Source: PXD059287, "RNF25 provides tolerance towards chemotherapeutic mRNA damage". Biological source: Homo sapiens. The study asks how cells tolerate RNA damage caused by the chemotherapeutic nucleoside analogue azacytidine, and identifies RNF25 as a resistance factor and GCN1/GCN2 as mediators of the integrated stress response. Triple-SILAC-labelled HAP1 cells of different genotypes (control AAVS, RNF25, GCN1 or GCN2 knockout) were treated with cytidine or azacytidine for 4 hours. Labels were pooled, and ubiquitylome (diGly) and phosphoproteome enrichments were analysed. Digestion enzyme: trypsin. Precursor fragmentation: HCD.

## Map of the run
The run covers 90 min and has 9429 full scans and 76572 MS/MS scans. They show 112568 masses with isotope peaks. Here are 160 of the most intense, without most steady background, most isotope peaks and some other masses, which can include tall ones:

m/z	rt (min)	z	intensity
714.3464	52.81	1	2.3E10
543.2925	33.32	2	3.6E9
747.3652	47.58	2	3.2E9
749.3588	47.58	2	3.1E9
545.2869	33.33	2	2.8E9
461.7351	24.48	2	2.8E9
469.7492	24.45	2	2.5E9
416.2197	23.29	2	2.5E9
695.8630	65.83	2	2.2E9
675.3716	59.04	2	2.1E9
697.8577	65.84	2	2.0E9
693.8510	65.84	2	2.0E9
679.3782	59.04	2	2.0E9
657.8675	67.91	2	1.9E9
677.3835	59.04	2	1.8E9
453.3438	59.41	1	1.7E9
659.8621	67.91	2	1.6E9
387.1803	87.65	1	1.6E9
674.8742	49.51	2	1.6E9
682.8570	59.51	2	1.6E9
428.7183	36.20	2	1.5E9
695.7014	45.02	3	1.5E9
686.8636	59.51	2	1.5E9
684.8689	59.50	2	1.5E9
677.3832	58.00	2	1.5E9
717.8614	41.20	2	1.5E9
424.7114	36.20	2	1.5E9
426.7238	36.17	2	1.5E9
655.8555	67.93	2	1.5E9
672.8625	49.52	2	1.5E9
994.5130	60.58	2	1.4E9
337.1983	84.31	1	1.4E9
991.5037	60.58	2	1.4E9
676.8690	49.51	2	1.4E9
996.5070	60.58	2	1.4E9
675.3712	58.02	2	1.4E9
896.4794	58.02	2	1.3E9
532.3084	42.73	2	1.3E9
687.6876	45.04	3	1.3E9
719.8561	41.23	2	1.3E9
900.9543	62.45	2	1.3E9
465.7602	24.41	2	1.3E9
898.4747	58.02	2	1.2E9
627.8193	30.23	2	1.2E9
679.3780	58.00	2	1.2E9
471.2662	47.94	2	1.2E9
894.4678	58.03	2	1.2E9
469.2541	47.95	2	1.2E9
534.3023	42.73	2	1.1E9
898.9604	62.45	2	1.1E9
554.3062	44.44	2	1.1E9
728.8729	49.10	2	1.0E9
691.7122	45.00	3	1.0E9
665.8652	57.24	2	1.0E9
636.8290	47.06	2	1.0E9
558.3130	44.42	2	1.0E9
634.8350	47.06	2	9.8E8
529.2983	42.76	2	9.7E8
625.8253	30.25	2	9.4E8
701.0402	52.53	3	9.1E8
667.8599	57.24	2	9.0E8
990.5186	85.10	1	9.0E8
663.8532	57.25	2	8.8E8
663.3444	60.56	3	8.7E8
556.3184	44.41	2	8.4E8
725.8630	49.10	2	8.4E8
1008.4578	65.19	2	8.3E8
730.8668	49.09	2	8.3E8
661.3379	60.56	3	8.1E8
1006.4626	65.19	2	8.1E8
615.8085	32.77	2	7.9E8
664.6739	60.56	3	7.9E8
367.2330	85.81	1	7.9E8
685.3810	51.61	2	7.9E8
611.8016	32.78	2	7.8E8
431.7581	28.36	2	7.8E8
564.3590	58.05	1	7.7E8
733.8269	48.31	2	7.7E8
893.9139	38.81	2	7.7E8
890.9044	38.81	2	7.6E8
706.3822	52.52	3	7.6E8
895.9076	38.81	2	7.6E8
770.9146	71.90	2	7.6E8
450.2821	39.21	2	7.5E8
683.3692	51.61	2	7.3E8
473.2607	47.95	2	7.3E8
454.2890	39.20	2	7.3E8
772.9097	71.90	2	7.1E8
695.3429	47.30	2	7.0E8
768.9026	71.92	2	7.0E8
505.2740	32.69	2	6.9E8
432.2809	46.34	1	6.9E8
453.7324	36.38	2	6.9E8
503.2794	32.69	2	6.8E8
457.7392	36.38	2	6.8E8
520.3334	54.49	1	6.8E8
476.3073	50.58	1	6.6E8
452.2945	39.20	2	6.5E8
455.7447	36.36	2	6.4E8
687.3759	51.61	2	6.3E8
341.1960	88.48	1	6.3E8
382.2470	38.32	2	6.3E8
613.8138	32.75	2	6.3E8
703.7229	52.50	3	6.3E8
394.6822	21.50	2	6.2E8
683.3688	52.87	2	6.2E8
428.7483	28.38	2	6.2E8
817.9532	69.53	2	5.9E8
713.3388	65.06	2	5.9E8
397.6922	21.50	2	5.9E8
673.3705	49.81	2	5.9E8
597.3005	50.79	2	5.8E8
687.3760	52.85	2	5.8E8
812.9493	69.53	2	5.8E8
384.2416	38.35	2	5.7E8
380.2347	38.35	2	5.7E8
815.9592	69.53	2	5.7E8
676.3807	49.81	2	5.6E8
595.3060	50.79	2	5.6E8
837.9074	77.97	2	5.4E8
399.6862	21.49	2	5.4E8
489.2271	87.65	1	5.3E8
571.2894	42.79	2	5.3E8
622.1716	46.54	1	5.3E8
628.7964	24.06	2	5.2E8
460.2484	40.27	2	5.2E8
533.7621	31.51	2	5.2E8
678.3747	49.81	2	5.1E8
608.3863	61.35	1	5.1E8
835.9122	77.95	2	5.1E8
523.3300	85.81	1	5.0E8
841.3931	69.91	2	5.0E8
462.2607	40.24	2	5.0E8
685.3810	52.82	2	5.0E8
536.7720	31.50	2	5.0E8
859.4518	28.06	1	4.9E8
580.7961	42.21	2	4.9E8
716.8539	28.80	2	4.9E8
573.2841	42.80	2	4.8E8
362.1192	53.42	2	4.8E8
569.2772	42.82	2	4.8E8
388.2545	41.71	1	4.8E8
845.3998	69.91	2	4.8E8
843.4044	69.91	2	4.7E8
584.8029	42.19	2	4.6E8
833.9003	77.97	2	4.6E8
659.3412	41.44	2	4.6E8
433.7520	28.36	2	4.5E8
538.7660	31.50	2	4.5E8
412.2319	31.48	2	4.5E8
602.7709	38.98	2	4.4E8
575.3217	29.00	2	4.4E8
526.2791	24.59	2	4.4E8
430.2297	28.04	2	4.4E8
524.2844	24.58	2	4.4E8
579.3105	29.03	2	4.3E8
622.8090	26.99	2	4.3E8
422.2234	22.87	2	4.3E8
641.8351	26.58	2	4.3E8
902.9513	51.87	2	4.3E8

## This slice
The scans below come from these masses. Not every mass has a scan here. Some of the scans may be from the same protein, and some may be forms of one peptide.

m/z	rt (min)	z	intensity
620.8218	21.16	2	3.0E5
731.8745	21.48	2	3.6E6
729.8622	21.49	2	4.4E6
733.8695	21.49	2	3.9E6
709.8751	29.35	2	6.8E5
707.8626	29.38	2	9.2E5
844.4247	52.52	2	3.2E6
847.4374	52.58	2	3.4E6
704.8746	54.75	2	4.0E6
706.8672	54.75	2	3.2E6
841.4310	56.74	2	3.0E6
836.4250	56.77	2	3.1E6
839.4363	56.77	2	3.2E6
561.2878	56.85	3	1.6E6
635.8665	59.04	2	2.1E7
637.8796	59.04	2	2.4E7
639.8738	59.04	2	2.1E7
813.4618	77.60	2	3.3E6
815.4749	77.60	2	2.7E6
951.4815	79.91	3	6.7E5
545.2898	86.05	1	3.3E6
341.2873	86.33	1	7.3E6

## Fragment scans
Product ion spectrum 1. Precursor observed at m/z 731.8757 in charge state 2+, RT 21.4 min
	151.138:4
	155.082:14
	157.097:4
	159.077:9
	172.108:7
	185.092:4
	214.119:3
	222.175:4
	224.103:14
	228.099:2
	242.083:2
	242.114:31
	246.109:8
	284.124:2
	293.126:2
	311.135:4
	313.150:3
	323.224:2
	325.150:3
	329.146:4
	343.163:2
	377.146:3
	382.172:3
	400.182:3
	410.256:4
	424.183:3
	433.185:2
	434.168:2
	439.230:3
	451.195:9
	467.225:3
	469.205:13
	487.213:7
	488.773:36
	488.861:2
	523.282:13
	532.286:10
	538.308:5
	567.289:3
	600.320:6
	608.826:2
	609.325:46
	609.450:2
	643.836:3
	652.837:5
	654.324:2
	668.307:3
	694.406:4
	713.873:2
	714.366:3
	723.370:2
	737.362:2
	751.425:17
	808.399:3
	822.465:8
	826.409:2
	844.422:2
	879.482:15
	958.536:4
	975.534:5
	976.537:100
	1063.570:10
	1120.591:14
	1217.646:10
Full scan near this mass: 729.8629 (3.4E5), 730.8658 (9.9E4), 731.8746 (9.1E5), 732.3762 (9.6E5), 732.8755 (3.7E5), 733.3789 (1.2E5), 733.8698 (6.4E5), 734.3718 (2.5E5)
Peptide matches: {"TGSPGSPGAGGVQSTAK(+4.03)": "99%"}
Source protein: Cytoplasmic dynein 1 light intermediate chain 2 (DYNC1LI2, O43237)
Fragment annotation:
976.537 y11
609.325 y14^2
488.773 y11^2
242.114 internal GSP
751.425 y8
879.482 y10
155.082 internal PG
1120.591 y13
224.103 internal GSP-H2O
469.205 b6-H2O
523.282 y12-H2O^2
1217.646 y14
1063.570 y12
532.286 y12^2
159.077 b2
246.109 b3
822.465 y9
487.213 b6
600.320 y14-H2O^2
538.308 y5
652.837 y15^2
410.256 y4
222.175 y2
694.406 y7
958.536 y11-H2O
157.097 internal GV
329.146 internal SPGS
151.138 y1
185.092 internal SP
643.836 y15-H2O^2
214.119 internal GGV
325.150 b4-H2O
400.182 b5
382.172 b5-H2O
439.230 internal PGAGGV
313.150 internal SPGA
467.225 internal PGSPGA
343.163 b4
228.099 b3-H2O
323.224 y3
723.370 p-NH3^2

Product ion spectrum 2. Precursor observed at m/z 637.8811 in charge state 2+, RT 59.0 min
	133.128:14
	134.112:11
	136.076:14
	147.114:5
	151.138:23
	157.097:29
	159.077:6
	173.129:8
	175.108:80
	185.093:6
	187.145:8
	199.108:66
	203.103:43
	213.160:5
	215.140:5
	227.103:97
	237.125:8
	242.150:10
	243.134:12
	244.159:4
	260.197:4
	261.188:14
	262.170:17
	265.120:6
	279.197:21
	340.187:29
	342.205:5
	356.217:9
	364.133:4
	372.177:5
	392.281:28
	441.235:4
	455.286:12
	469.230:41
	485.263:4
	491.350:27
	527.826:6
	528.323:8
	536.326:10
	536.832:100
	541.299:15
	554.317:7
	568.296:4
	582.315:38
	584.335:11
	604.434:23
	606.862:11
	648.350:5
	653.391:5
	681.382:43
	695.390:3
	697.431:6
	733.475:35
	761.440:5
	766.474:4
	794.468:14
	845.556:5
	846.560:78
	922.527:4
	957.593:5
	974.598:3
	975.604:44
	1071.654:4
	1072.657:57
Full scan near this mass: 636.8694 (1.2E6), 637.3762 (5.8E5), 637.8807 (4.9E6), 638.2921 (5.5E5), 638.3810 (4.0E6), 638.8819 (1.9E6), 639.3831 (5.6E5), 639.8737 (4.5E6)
Peptide matches: {"TTPELEIVLQK(+4.03)": "99%"}
Source protein: Elongator complex protein 1 (ELP1, O95163)
Fragment annotation:
536.832 y9^2
227.103 internal PE
175.108 a2
846.560 y7
199.108 internal TP
1072.657 y9
975.604 y8
681.382 internal PELEIV
203.103 b2
469.230 internal PELE
582.315 internal PELEI
733.475 y6
340.187 internal PEL
392.281 y3
491.350 y4
604.434 y5
151.138 y1
279.197 y2
262.170 y2-NH3
133.128 y1-H2O
261.188 y2-H2O
455.286 internal LEIV
243.134 internal EL
134.112 y1-NH3
242.150 internal LQ
356.217 internal LEI
528.323 y9-NH3^2
185.093 b2-H2O
527.826 y9-H2O^2
342.205 internal EIV
957.593 y8-H2O
215.140 internal EL-CO
213.160 internal IV
372.177 internal ELE
485.263 internal ELEI
441.235 internal TPEL

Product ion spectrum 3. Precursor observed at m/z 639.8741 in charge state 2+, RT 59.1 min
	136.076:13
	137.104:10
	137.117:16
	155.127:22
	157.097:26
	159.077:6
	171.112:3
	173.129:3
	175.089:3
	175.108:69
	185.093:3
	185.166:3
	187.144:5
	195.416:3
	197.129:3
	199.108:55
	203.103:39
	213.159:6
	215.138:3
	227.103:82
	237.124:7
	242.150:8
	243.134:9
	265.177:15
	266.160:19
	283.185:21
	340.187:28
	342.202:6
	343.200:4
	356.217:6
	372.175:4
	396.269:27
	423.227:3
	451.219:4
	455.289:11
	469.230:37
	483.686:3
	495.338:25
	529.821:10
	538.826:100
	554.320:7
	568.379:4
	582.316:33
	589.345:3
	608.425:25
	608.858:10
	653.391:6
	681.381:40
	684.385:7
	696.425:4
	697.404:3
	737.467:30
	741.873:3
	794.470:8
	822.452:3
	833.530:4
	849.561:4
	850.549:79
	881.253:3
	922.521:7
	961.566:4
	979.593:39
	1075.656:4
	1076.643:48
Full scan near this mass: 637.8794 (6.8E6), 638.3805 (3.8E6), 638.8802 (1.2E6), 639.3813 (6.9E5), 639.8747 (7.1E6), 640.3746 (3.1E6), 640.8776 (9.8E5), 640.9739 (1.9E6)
Compared with scan 2, this peptide measures about 3.99 Da heavier. Shared peaks include scan 2's b2. Shifted by that mass: that scan's y1 to 155.127, y2 to 283.185, y3 to 396.269, y4 to 495.338, y5 to 608.425.
Peptide matches: {"TTPELEIVLQK(+8.01)": "99%"}
Source protein: Elongator complex protein 1 (ELP1, O95163)
Fragment annotation:
538.826 y9^2
227.103 internal PE
850.549 y7
175.108 a2
199.108 internal TP
1076.643 y9
681.381 internal PELEIV
979.593 y8
203.103 b2
469.230 internal PELE
582.316 internal PELEI
737.467 y6
340.187 internal PEL
396.269 y3
495.338 y4
608.425 y5
155.127 y1
283.185 y2
266.160 y2-NH3
137.117 y1-H2O
265.177 y2-H2O
455.289 internal LEIV
529.821 y9-H2O^2
243.134 internal EL
242.150 internal LQ
356.217 internal LEI
342.202 internal EIV
213.159 internal IV
833.530 y7-NH3
372.175 internal ELE
185.093 b2-H2O
215.138 internal EL-CO
185.166 internal IV-CO
589.345 y10^2
171.112 internal TP-CO

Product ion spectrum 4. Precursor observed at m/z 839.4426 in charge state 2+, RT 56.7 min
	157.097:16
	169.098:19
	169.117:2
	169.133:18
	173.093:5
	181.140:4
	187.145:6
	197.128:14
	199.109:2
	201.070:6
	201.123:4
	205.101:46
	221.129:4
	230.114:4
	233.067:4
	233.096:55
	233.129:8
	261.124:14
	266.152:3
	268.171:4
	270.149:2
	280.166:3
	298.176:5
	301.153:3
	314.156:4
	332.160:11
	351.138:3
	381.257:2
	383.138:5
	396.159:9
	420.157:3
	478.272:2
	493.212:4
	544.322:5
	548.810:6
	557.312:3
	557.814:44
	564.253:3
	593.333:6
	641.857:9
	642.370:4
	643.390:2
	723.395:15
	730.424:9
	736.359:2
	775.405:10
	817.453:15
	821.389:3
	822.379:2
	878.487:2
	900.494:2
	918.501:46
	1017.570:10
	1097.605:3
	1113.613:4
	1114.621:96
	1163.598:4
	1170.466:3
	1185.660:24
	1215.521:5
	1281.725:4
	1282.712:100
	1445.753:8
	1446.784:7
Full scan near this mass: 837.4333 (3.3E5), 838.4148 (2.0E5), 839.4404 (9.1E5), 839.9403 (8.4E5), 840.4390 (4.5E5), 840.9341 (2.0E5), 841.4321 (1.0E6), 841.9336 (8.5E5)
Peptide matches: {"TMYPAPVTSSVYLSR(+6.02)": "90%"}
Source protein: Elongator complex protein 1 (ELP1, O95163)
Fragment annotation:
1282.712 y12
1114.621 y10
233.096 b2
918.501 y8
205.101 a2
557.814 y10^2
1185.660 y11
169.098 internal PA
169.133 internal PV-CO
817.453 y7
723.395 y13^2
261.124 internal YP
197.128 internal PV
332.160 internal YPA
1017.570 y9
396.159 b3
730.424 y6
641.857 y12^2
233.129 internal YP-CO
548.810 y10-H2O^2
593.333 y11^2
544.322 y4
298.176 internal PVT
268.171 y2
181.140 y1
493.212 b4
201.123 internal VT
1097.605 y10-NH3
280.166 internal PVT-H2O
564.253 b5
266.152 internal PAP
643.390 y5
900.494 y8-H2O
381.257 y3

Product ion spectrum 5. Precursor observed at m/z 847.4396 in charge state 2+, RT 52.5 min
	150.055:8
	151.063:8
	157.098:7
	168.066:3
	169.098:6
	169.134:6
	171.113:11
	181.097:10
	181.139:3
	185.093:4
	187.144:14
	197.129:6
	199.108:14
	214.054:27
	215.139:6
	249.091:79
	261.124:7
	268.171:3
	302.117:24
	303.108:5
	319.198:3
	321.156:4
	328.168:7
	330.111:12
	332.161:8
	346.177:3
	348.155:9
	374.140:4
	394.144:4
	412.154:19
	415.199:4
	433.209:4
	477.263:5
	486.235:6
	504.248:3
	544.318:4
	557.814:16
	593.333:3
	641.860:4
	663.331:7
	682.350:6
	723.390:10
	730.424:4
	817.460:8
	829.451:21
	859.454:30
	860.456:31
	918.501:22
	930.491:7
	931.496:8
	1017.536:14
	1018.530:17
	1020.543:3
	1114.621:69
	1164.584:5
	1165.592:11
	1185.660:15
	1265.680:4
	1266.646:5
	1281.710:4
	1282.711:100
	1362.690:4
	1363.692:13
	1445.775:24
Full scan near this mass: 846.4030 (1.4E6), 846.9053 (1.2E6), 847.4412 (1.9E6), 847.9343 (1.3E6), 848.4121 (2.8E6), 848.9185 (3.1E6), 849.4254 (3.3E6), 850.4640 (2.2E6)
Compared with scan 4, the neutral mass is about 15.99 Da heavier. The peaks in common include that scan's y8, y10, y10^2, y11, y11^2, y12, y12^2 and y13^2. Moved by the same mass: scan 4's b2 to 249.091, b3 to 412.154.
Peptide matches: {"TM(+15.99)YPAPVTSSVYLSR(+6.02)": "90%"}
Source protein: Elongator complex protein 1 (ELP1, O95163)
Fragment annotation:
1282.711 y12
249.091 b2
1114.621 y10
1445.775 y13
918.501 y8
412.154 b3
557.814 y10^2
1185.660 y11
723.390 y13^2
348.155 b3-CH4SO
332.161 internal YPA
261.124 internal YP
197.129 internal PV
169.134 internal PV-CO
169.098 internal PA
185.093 b2-CH4SO
544.318 y4
394.144 b3-H2O
641.860 y12^2
1265.680 y12-NH3
1362.690 b13-CH4SO
730.424 y6
268.171 y2
593.333 y11^2
181.139 y1

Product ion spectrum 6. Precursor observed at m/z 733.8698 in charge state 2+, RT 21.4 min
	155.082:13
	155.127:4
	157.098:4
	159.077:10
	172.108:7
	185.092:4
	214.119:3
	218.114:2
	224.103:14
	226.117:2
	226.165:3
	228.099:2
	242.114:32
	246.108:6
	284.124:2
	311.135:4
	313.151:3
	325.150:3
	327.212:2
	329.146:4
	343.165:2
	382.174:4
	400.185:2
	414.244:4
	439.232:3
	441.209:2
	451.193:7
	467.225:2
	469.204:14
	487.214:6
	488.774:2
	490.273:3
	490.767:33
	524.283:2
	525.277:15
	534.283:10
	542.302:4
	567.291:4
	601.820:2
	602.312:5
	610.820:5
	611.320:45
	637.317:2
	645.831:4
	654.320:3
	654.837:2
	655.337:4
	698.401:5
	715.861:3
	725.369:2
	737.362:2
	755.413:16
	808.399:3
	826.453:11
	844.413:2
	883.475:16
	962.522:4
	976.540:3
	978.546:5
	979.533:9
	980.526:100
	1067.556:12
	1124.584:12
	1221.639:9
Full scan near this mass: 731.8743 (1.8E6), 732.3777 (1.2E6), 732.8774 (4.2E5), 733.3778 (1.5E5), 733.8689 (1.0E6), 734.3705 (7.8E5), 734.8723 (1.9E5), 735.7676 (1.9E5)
Against scan 1, the neutral mass is about 3.99 Da heavier. The peaks in common include scan 1's b2, b3, b4, b5 and b6. Moved by the same mass: scan 1's y1 to 155.127, y2 to 226.165, y3 to 327.212, y4 to 414.244, y5 to 542.302.
Peptide matches: {"TGSPGSPGAGGVQSTAK(+8.01)": "99%"}
Source protein: Cytoplasmic dynein 1 light intermediate chain 2 (DYNC1LI2, O43237)
Fragment annotation:
980.526 y11
611.320 y14^2
490.767 y11^2
242.114 internal GSP
755.413 y8
883.475 y10
525.277 y5-NH3
469.204 b6-H2O
224.103 internal GSP-H2O
155.082 internal PG
1124.584 y13
1067.556 y12
826.453 y9
159.077 b2
534.283 y12^2
1221.639 y14
487.214 b6
246.108 b3
602.312 y14-H2O^2
698.401 y7
542.302 y5
962.522 y11-H2O
155.127 y1
414.244 y4
185.092 internal SP
382.174 b5-H2O
329.146 internal SPGS
645.831 y15-H2O^2
157.098 internal GV
214.119 internal GGV
226.165 y2
439.232 internal PGAGGV
325.150 b4-H2O
313.151 internal SPGA
327.212 y3
343.165 b4
218.114 a3
228.099 b3-H2O
654.837 y15^2
226.117 internal PGA
400.185 b5
467.225 internal PGSPGA

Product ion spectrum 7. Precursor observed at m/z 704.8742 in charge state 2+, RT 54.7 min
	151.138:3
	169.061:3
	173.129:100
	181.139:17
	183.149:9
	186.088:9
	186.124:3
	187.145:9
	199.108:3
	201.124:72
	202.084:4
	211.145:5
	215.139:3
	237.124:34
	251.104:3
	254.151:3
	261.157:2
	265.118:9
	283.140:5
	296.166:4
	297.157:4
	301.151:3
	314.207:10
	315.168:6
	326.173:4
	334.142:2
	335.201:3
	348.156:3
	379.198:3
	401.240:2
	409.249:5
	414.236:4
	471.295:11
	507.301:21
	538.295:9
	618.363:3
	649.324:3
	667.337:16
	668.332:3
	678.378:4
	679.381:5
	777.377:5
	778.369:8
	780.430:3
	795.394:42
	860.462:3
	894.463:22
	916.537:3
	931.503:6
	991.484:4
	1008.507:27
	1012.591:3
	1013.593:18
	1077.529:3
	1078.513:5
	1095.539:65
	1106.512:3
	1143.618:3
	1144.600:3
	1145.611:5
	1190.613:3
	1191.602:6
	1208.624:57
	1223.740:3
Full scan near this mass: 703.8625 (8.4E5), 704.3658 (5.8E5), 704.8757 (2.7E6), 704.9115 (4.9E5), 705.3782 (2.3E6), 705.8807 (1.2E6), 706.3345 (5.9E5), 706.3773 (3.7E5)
Peptide matches: {"TVLSNVQEELDR(+6.02)": "99%"}
Source protein: Cytoplasmic dynein 1 light intermediate chain 2 (DYNC1LI2, O43237)
Fragment annotation:
173.129 a2
201.124 b2
1095.539 y9
1208.624 y10
795.394 y6
1008.507 y8
894.463 y7
181.139 y1
667.337 y5
314.207 b3
538.295 y4
778.369 y6-NH3
1191.602 y10-NH3
315.168 internal LSN
1078.513 y9-NH3
409.249 y3
283.140 internal SNV-H2O
202.084 internal SN
297.157 internal LSN-H2O
991.484 y8-NH3
414.236 internal VLSN
296.166 y2
1077.529 y9-H2O
1190.613 y10-H2O
649.324 y5-H2O
301.151 internal SNV
401.240 b4

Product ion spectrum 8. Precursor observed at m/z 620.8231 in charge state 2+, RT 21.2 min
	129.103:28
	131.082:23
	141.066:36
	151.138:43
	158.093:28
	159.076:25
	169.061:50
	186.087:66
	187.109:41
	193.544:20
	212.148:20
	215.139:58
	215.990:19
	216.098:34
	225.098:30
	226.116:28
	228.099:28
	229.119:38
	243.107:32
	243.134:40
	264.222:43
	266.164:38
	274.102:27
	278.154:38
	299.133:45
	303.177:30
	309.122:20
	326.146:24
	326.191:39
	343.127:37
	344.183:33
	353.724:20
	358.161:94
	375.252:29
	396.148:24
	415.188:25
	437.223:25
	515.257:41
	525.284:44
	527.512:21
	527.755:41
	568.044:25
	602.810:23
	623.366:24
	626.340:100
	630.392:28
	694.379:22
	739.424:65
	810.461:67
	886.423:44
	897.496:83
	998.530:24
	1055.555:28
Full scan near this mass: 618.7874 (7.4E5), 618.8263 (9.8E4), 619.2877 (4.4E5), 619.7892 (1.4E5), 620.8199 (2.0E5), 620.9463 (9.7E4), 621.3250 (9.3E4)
Peptide matches: {"ANGTSALTAQNGK(+8.01)": "99%"}
Source protein: Nucleolar and coiled-body phosphoprotein 1 (NOLC1, Q14978)
Fragment annotation:
626.340 y6
897.496 y9
810.461 y8
186.087 b2
739.424 y7
169.061 b2-NH3
525.284 y5
326.191 y3
243.107 b3
225.098 b3-H2O
158.093 a2
1055.555 y11
437.223 y4-NH3
998.530 y10
326.146 b4-H2O
212.148 y2

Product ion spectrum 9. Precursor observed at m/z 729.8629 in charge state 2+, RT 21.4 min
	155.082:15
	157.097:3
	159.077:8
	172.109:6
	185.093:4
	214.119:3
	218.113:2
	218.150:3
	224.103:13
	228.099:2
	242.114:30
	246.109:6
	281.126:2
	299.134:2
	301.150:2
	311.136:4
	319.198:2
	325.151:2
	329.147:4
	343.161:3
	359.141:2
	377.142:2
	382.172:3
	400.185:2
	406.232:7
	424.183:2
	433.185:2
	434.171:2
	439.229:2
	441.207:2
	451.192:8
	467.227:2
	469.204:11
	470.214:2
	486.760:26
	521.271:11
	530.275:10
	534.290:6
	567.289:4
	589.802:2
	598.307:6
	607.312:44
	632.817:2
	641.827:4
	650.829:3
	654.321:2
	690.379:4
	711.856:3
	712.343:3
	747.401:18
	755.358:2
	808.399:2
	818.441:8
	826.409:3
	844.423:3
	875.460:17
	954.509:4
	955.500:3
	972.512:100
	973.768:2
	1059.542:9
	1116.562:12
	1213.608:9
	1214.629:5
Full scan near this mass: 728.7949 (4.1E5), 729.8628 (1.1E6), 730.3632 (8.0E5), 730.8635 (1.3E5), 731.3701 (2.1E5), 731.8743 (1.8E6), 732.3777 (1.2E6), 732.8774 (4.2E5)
Compared with scan 1, the neutral mass is about 4.03 Da lighter. The peaks in common include that scan's b2, b3, b4 and b5. Moved by the same mass: scan 1's y2 to 218.150, y3 to 319.198, y4 to 406.232, y5 to 534.290, y7 to 690.379.
Peptide matches: {"TGSPGSPGAGGVQSTAK": "99%"}
Source protein: Cytoplasmic dynein 1 light intermediate chain 2 (DYNC1LI2, O43237)
Fragment annotation:
972.512 y11
607.312 y14^2
242.114 internal GSP
486.760 y11^2
747.401 y8
875.460 y10
155.082 internal PG
224.103 internal GSP-H2O
1116.562 y13
521.271 y12-H2O^2
469.204 b6-H2O
530.275 y12^2
1059.542 y12
818.441 y9
159.077 b2
406.232 y4
598.307 y14-H2O^2
246.109 b3
534.290 y5
641.827 y15-H2O^2
954.509 y11-H2O
690.379 y7
329.147 internal SPGS
185.093 internal SP
218.150 y2
214.119 internal GGV
157.097 internal GV
650.829 y15^2
343.161 b4
382.172 b5-H2O
325.151 b4-H2O
319.198 y3
400.185 b5
299.134 internal GSPG
467.227 internal PGSPGA
439.229 internal PGAGGV
228.099 b3-H2O
218.113 a3

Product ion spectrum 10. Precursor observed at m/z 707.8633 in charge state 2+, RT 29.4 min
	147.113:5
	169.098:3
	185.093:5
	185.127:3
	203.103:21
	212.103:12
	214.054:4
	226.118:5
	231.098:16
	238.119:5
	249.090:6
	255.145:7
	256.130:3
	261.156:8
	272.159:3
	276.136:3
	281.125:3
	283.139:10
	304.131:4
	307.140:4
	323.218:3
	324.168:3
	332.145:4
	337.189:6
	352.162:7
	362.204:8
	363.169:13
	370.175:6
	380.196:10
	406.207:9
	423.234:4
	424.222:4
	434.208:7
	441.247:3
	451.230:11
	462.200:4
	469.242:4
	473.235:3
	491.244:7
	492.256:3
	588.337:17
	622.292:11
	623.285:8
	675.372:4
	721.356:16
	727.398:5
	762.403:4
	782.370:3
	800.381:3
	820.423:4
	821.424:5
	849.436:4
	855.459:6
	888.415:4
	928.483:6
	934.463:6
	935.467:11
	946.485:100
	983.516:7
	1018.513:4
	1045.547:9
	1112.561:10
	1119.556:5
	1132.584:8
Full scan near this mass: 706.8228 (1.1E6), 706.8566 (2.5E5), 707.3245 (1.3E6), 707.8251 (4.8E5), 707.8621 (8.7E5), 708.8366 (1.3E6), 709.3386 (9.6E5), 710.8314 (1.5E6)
Peptide matches: {"GGPASVPSSSPGTSVK": "99%"}
Source protein: Cytoplasmic dynein 1 light intermediate chain 2 (DYNC1LI2, O43237)
Fragment annotation:
946.485 y10
588.337 y6
212.103 b3
451.230 b6-H2O
283.139 b4
1045.547 y11
1132.584 y12
352.162 b5-H2O
255.145 a4
928.483 y10-H2O
370.175 b5
238.119 internal PAS-H2O
226.118 internal GPA
185.093 internal PS
147.113 y1
849.436 y9
469.242 b6
762.403 y8
675.372 y7
169.098 internal PA
441.247 a6
256.130 internal PAS
Apparently also in the isolation window: TETM(+15.99)NVVMETNK, charge 2, m/z 706.82; its peaks: b2 231.098, y2 261.156, b3 332.145, y3 362.204, y4 491.244, y5 622.292, y6 721.356, y7 820.423, y8 934.463

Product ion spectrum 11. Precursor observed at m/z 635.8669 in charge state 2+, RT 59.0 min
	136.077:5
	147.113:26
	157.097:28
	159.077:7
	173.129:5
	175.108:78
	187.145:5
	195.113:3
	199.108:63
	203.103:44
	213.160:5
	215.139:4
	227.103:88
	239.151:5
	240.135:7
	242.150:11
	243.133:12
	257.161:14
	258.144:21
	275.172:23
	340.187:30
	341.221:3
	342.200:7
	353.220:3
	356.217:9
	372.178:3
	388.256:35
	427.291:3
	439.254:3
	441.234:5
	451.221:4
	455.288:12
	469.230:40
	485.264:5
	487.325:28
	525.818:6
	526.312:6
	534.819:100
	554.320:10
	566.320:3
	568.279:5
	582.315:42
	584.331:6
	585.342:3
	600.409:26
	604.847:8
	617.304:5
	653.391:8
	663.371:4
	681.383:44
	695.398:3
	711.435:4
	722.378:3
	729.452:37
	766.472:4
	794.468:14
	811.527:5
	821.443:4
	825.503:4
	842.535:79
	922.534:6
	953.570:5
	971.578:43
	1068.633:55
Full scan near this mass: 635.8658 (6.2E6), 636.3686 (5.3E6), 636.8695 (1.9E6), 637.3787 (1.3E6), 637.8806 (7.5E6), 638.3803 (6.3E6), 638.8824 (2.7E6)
Relative to scan 2, this peptide measures about 4.03 Da lighter. The peaks in common include scan 2's b2. Moved by the same mass: that scan's y1 to 147.113, y2 to 275.172, y3 to 388.256, y4 to 487.325, y5 to 600.409.
Peptide matches: {"TTPELEIVLQK": "99%"}
Source protein: Elongator complex protein 1 (ELP1, O95163)
Fragment annotation:
534.819 y9^2
227.103 internal PE
842.535 y7
175.108 a2
199.108 internal TP
1068.633 y9
203.103 b2
681.383 internal PELEIV
971.578 y8
582.315 internal PELEI
469.230 internal PELE
729.452 y6
388.256 y3
340.187 internal PEL
487.325 y4
147.113 y1
600.409 y5
275.172 y2
258.144 y2-NH3
257.161 y2-H2O
455.288 internal LEIV
243.133 internal EL
242.150 internal LQ
356.217 internal LEI
342.200 internal EIV
525.818 y9-H2O^2
213.160 internal IV
485.264 internal ELEI
441.234 internal TPEL
953.570 y8-H2O
215.139 internal EL-CO
711.435 y6-H2O
825.503 y7-NH3
341.221 internal VLQ
585.342 y10^2
372.178 internal ELE

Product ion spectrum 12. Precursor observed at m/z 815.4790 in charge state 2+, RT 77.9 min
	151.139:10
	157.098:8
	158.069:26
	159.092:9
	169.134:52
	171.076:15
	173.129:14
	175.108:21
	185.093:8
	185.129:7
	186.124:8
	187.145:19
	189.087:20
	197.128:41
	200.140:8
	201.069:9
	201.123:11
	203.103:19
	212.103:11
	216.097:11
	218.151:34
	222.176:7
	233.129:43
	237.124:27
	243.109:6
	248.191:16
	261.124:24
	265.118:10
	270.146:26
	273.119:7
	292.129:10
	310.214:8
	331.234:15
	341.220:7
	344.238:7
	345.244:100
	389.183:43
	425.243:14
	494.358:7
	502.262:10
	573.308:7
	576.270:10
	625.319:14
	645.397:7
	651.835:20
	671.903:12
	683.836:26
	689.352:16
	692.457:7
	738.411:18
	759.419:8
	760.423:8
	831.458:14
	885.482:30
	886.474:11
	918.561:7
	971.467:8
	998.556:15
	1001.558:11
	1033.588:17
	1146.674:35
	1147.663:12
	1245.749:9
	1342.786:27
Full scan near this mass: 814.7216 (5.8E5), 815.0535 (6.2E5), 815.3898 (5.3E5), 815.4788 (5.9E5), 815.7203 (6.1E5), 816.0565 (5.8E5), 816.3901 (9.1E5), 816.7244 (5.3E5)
Peptide matches: {"TSVPVLDAELFIPPK(+4.03)": "99%"}
Source protein: Elongator complex protein 1 (ELP1, O95163)
Fragment annotation:
345.244 y3
1146.674 y10
1342.786 y12
270.146 b3-H2O
189.087 b2
1033.588 y9
248.191 y2
171.076 b2-H2O
625.319 internal PVLDAE
425.243 internal PVLD
671.903 y12^2
151.139 y1
1245.749 y11
310.214 internal PVL
918.561 y8

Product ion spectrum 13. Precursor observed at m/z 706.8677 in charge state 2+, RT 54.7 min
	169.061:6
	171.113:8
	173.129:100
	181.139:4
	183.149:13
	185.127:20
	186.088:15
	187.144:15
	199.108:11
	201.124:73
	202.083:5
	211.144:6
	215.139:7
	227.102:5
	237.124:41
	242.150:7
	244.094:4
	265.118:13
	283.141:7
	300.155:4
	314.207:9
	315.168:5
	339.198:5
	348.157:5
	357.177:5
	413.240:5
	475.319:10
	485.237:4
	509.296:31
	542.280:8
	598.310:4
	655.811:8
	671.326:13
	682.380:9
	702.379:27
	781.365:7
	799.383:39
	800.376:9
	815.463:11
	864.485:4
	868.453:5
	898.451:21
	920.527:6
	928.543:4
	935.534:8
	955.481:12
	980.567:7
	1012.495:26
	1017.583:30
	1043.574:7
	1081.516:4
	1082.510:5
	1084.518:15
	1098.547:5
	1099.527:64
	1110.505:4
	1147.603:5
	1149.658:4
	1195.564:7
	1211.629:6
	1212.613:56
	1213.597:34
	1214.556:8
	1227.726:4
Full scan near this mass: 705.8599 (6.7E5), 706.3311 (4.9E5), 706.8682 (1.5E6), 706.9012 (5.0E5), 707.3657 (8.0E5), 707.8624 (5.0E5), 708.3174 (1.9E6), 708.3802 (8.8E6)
Against scan 7, this peptide measures about 3.99 Da heavier. Shared peaks include scan 7's b2 and b3. Moved by the same mass: that scan's y1 to 185.127, y2 to 300.155, y3 to 413.240, y4 to 542.280, y5 to 671.326.
Peptide matches: {"TVLSNVQEELDR(+10.01)": "99%"}
Source protein: Cytoplasmic dynein 1 light intermediate chain 2 (DYNC1LI2, O43237)
Fragment annotation:
173.129 a2
201.124 b2
1099.527 y9
1212.613 y10
799.383 y6
1012.495 y8
898.451 y7
185.127 y1
671.326 y5
314.207 b3
542.280 y4
781.365 y6-H2O
357.177 internal VQE
202.083 internal SN
413.240 y3
1082.510 y9-NH3
315.168 internal LSN
1081.516 y9-H2O
300.155 y2

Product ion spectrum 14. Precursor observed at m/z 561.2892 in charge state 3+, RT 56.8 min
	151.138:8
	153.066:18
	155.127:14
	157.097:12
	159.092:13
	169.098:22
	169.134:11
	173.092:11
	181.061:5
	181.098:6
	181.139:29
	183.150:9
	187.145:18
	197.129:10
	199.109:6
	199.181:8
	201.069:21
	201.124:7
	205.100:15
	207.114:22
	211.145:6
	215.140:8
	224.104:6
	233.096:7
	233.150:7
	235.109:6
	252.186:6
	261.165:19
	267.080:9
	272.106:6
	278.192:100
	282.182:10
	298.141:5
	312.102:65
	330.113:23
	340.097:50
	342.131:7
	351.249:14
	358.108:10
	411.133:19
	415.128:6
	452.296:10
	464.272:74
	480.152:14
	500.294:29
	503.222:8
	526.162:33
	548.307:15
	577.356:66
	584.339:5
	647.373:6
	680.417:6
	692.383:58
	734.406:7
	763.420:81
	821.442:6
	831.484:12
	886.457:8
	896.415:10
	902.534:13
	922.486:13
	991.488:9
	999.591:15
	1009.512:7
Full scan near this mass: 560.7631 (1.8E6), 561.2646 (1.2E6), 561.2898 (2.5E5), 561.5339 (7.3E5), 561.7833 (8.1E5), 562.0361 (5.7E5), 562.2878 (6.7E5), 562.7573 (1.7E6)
Against scan 4, the neutral mass is about 3.98 Da heavier. Recurring here: that scan's b2. Moved by the same mass: scan 4's y4 to 548.307, y5 to 647.373, y6 to 734.406, y7 to 821.442, y8 to 922.486.
Peptide matches: {"TMYPAPVTSSVYLSR(+10.01)": "90%"}
Source protein: Elongator complex protein 1 (ELP1, O95163)
Fragment annotation:
205.100 a2
548.307 y4
922.486 y8
734.406 y6
233.096 b2
821.442 y7
647.373 y5

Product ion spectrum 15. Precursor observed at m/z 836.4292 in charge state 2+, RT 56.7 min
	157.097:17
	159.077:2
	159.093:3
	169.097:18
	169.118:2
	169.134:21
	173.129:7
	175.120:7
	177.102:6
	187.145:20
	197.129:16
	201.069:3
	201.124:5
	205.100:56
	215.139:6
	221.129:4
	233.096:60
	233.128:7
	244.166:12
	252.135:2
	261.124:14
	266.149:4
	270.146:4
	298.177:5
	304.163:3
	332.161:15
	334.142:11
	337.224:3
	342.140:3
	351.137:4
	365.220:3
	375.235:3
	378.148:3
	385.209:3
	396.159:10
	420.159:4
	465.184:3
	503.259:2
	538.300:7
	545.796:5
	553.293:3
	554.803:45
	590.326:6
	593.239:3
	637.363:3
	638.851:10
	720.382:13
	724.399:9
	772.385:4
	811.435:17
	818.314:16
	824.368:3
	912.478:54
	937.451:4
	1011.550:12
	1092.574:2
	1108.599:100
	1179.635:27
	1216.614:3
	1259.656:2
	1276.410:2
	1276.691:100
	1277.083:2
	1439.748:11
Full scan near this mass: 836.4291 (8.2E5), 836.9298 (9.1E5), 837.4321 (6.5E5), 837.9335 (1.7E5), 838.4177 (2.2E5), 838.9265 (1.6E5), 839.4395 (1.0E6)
Against scan 4, this peptide measures about 6.03 Da lighter. The peaks in common include scan 4's b2 and b3. Shifted by that mass: that scan's y3 to 375.235, y4 to 538.300, y5 to 637.363, y6 to 724.399, y7 to 811.435.
Peptide matches: {"TMYPAPVTSSVYLSR": "99%"}
Source protein: Elongator complex protein 1 (ELP1, O95163)
Fragment annotation:
1276.691 y12
1108.599 y10
233.096 b2
205.100 a2
912.478 y8
554.803 y10^2
1179.635 y11
169.134 internal PV-CO
169.097 internal PA
811.435 y7
197.129 internal PV
332.161 internal YPA
261.124 internal YP
720.382 y13^2
1011.550 y9
1439.748 y13
638.851 y12^2
396.159 b3
724.399 y6
233.128 internal YP-CO
173.129 internal VT-CO
175.120 y1
538.300 y4
590.326 y11^2
298.177 internal PVT
201.124 internal VT
545.796 y10-H2O^2
266.149 internal PAP
365.220 internal PAPV
637.363 y5
378.148 b3-H2O
375.235 y3
385.209 internal PVTS
1259.656 y12-NH3

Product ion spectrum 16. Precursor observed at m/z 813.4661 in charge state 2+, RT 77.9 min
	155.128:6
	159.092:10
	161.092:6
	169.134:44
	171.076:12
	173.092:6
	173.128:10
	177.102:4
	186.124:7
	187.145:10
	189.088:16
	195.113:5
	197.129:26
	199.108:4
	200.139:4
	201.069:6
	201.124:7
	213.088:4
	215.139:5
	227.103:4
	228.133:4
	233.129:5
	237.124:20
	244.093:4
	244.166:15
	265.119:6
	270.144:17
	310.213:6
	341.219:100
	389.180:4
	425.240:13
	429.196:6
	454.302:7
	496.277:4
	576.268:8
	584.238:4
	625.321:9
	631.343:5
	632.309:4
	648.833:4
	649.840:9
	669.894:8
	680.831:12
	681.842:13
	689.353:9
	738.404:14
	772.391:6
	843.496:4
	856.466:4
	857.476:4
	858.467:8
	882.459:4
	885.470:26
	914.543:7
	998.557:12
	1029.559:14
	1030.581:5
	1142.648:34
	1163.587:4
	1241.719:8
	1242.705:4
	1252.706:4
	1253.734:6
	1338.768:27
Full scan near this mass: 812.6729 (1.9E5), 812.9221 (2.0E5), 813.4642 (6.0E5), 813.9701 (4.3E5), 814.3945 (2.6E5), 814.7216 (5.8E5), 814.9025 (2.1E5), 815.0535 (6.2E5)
Against scan 12, this peptide measures about 4.03 Da lighter. The peaks in common include scan 12's b2. Shifted by that mass: that scan's y2 to 244.166, y3 to 341.219, y8 to 914.543, y9 to 1029.559, y10 to 1142.648.
Peptide matches: {"TSVPVLDAELFIPPK": "99%"}
Source protein: Elongator complex protein 1 (ELP1, O95163)
Fragment annotation:
341.219 y3
169.134 internal VP-CO
1142.648 y10
1338.768 y12
197.129 internal VP
270.144 b3-H2O
189.088 b2
244.166 y2
1029.559 y9
425.240 internal PVLD
171.076 b2-H2O
625.321 internal PVLDAE
669.894 y12^2
1241.719 y11
914.543 y8
454.302 y4
310.213 internal PVL
161.092 a2
429.196 internal LDAE
195.113 internal PP
496.277 internal PVLDA
843.496 y7

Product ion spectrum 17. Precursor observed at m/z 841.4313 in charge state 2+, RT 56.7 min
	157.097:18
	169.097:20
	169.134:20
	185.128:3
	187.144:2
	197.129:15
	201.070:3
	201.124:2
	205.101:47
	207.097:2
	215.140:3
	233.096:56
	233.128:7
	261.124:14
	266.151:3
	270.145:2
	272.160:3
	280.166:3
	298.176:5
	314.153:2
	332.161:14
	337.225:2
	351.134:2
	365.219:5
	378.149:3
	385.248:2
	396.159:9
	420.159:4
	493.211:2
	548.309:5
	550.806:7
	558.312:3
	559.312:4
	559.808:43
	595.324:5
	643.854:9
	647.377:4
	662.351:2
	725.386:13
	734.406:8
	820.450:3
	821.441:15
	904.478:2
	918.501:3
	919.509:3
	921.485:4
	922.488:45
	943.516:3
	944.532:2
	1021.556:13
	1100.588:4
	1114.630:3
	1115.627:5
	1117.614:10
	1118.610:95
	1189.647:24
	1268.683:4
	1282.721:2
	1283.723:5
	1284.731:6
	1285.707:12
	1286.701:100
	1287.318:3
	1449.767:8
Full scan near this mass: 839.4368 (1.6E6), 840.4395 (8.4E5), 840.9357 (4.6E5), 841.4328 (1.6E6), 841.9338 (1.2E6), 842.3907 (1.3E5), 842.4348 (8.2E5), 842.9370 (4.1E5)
Same neutral mass as scan 14, at another charge and at about the same time. Recurring here: scan 14's b2, y4, y5, y6, y7 and y8.
Peptide matches: {"TMYPAPVTSSVYLSR(+10.01)": "99%"}
Source protein: Elongator complex protein 1 (ELP1, O95163)
Fragment annotation:
1286.701 y12
1118.610 y10
233.096 b2
205.101 a2
922.488 y8
559.808 y10^2
1189.647 y11
169.134 internal PV-CO
169.097 internal PA
821.441 y7
197.129 internal PV
261.124 internal YP
332.161 internal YPA
1021.556 y9
725.386 y13^2
396.159 b3
643.854 y12^2
734.406 y6
1449.767 y13
550.806 y10-H2O^2
233.128 internal YP-CO
298.176 internal PVT
548.309 y4
595.324 y11^2
365.219 internal PAPV
1268.683 y12-H2O
647.377 y5
266.151 internal PAP
185.128 y1
280.166 internal PVT-H2O
378.149 b3-H2O
272.160 y2
201.124 internal VT
493.211 b4
385.248 y3
904.478 y8-H2O

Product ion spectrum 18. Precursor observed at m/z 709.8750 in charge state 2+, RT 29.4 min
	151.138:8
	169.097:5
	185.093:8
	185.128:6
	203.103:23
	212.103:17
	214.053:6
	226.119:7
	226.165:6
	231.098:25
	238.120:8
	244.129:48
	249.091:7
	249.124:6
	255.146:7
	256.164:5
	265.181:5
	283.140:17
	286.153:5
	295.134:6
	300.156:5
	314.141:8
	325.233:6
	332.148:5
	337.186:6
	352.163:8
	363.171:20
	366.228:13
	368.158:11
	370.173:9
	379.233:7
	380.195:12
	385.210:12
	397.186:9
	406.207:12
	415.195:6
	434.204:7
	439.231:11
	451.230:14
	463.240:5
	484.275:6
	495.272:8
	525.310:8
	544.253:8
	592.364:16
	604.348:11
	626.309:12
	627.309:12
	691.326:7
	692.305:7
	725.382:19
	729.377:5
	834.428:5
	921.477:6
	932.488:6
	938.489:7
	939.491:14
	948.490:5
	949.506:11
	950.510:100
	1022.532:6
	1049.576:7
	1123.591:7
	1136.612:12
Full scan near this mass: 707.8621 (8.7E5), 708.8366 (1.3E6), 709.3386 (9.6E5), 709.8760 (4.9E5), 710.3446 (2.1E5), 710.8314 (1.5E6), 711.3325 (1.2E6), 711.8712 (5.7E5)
Relative to scan 10, the neutral mass is about 4.02 Da heavier. Shared peaks include that scan's b3, b4 and b5. Moved by the same mass: scan 10's y1 to 151.138, y6 to 592.364, y10 to 950.510, y11 to 1049.576, y12 to 1136.612.
Peptide matches: {"GGPASVPSSSPGTSVK(+4.03)": "90%"}
Source protein: Cytoplasmic dynein 1 light intermediate chain 2 (DYNC1LI2, O43237)
Fragment annotation:
950.510 y10
212.103 b3
283.140 b4
592.364 y6
451.230 b6-H2O
1136.612 y12
370.173 b5
151.138 y1
352.163 b5-H2O
1049.576 y11
255.146 a4
226.119 internal GPA

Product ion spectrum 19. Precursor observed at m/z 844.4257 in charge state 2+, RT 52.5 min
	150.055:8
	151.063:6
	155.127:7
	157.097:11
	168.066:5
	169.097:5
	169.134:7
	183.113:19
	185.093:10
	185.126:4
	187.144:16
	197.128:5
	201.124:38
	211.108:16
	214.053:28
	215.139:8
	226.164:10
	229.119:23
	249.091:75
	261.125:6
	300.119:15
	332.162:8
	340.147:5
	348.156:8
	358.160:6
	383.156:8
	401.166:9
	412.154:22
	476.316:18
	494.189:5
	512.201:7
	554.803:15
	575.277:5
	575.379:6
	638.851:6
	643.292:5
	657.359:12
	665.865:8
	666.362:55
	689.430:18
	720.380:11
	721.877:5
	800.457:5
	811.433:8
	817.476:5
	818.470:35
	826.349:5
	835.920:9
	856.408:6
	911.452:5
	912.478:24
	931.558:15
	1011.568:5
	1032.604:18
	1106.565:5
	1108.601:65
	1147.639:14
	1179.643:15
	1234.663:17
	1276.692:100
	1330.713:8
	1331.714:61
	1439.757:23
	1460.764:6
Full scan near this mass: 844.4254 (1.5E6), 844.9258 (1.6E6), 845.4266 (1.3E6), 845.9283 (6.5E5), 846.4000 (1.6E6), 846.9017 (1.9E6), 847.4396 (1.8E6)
Compared with scan 5, the neutral mass is about 6.03 Da lighter. Shared peaks include that scan's b2 and b3. Moved by the same mass, divided by the ion's charge: that scan's y8 to 912.478, y10 to 1108.601, y10^2 to 554.803, y11 to 1179.643, y12 to 1276.692.
Peptide matches: {"TM(+15.99)YPAPVTSSVYLSR": "90%"}
Source protein: Elongator complex protein 1 (ELP1, O95163)
Fragment annotation:
1276.692 y12
249.091 b2
1108.601 y10
912.478 y8
1439.757 y13
412.154 b3
1179.643 y11
554.803 y10^2
720.380 y13^2
185.093 b2-CH4SO
811.433 y7
348.156 b3-CH4SO
332.162 internal YPA
638.851 y12^2

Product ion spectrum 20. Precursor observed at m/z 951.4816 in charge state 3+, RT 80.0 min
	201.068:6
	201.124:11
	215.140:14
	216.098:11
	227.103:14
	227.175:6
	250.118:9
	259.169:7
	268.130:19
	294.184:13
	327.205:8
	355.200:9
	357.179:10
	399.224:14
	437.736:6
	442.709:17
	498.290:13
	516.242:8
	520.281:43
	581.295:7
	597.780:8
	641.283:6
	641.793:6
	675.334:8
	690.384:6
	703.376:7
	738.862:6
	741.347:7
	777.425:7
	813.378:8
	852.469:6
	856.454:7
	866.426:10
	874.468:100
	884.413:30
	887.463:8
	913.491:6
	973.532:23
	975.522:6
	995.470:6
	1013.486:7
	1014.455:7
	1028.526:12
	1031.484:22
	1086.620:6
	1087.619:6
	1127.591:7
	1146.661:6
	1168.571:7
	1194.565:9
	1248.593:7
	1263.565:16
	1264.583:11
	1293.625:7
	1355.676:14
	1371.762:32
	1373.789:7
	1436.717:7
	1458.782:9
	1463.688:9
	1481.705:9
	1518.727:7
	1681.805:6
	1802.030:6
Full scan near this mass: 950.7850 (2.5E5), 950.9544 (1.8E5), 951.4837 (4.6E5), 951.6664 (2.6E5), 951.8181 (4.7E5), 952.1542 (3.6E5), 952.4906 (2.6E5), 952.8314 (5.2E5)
Peptide matches: {"TPASPSSANAFYSLSPSTLVPSGLPEFK": "98%"}
Source protein: FERM, ARHGEF and pleckstrin domain-containing protein 2 (FARP2, O94887)
Fragment annotation:
874.468 y8
520.281 y4
1371.762 y13
884.413 b10
973.532 y9
1031.484 b11
1263.565 b13-H2O
399.224 internal PSTL
215.140 internal TL
227.103 internal PE
294.184 y2
201.124 internal SL
357.179 b4
1481.705 b15
1463.688 b15-H2O
1458.782 y14
355.200 internal PSGL
1194.565 b12
813.378 b9
777.425 y7
581.295 internal PSGLPE
856.454 y8-H2O
1014.455 b11-NH3
1013.486 b11-H2O
690.384 y6
1087.619 y10 iso1
437.736 y8^2
1086.620 y10

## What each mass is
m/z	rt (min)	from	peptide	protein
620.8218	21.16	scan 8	ANGTSALTAQNGK(+8.01)	NOLC1
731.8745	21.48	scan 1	TGSPGSPGAGGVQSTAK(+4.03)	DYNC1LI2
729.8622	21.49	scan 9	TGSPGSPGAGGVQSTAK	DYNC1LI2
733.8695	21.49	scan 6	TGSPGSPGAGGVQSTAK(+8.01)	DYNC1LI2
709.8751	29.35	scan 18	GGPASVPSSSPGTSVK(+4.03)	DYNC1LI2
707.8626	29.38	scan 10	GGPASVPSSSPGTSVK	DYNC1LI2
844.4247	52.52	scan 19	TM(+15.99)YPAPVTSSVYLSR	ELP1
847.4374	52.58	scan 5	TM(+15.99)YPAPVTSSVYLSR(+6.02)	ELP1
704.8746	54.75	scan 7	TVLSNVQEELDR(+6.02)	DYNC1LI2
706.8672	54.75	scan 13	TVLSNVQEELDR(+10.01)	DYNC1LI2
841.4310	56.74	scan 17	TMYPAPVTSSVYLSR(+10.01)	ELP1
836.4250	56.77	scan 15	TMYPAPVTSSVYLSR	ELP1
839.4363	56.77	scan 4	TMYPAPVTSSVYLSR(+6.02)	ELP1
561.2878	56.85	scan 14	TMYPAPVTSSVYLSR(+10.01)	ELP1
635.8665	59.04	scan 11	TTPELEIVLQK	ELP1
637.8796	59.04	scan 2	TTPELEIVLQK(+4.03)	ELP1
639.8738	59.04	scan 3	TTPELEIVLQK(+8.01)	ELP1
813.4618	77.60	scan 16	TSVPVLDAELFIPPK	ELP1
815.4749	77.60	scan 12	TSVPVLDAELFIPPK(+4.03)	ELP1
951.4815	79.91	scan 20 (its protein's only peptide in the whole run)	TPASPSSANAFYSLSPSTLVPSGLPEFK	FARP2 (rests on one peptide)
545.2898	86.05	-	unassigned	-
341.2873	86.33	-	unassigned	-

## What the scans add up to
- Scans 1, 6, 7, 9, 10, 13 and 18: 3 peptides of Cytoplasmic dynein 1 light intermediate chain 2 (DYNC1LI2, O43237). These scans cover residues 398-413, 441-457 and 463-474 of its 492 residues.
- Scans 2, 3, 4, 5, 11, 12, 14, 15, 16, 17 and 19: 3 peptides of Elongator complex protein 1 (ELP1, O95163). These scans cover residues 795-809, 847-857 and 1305-1319 of its 1332 residues.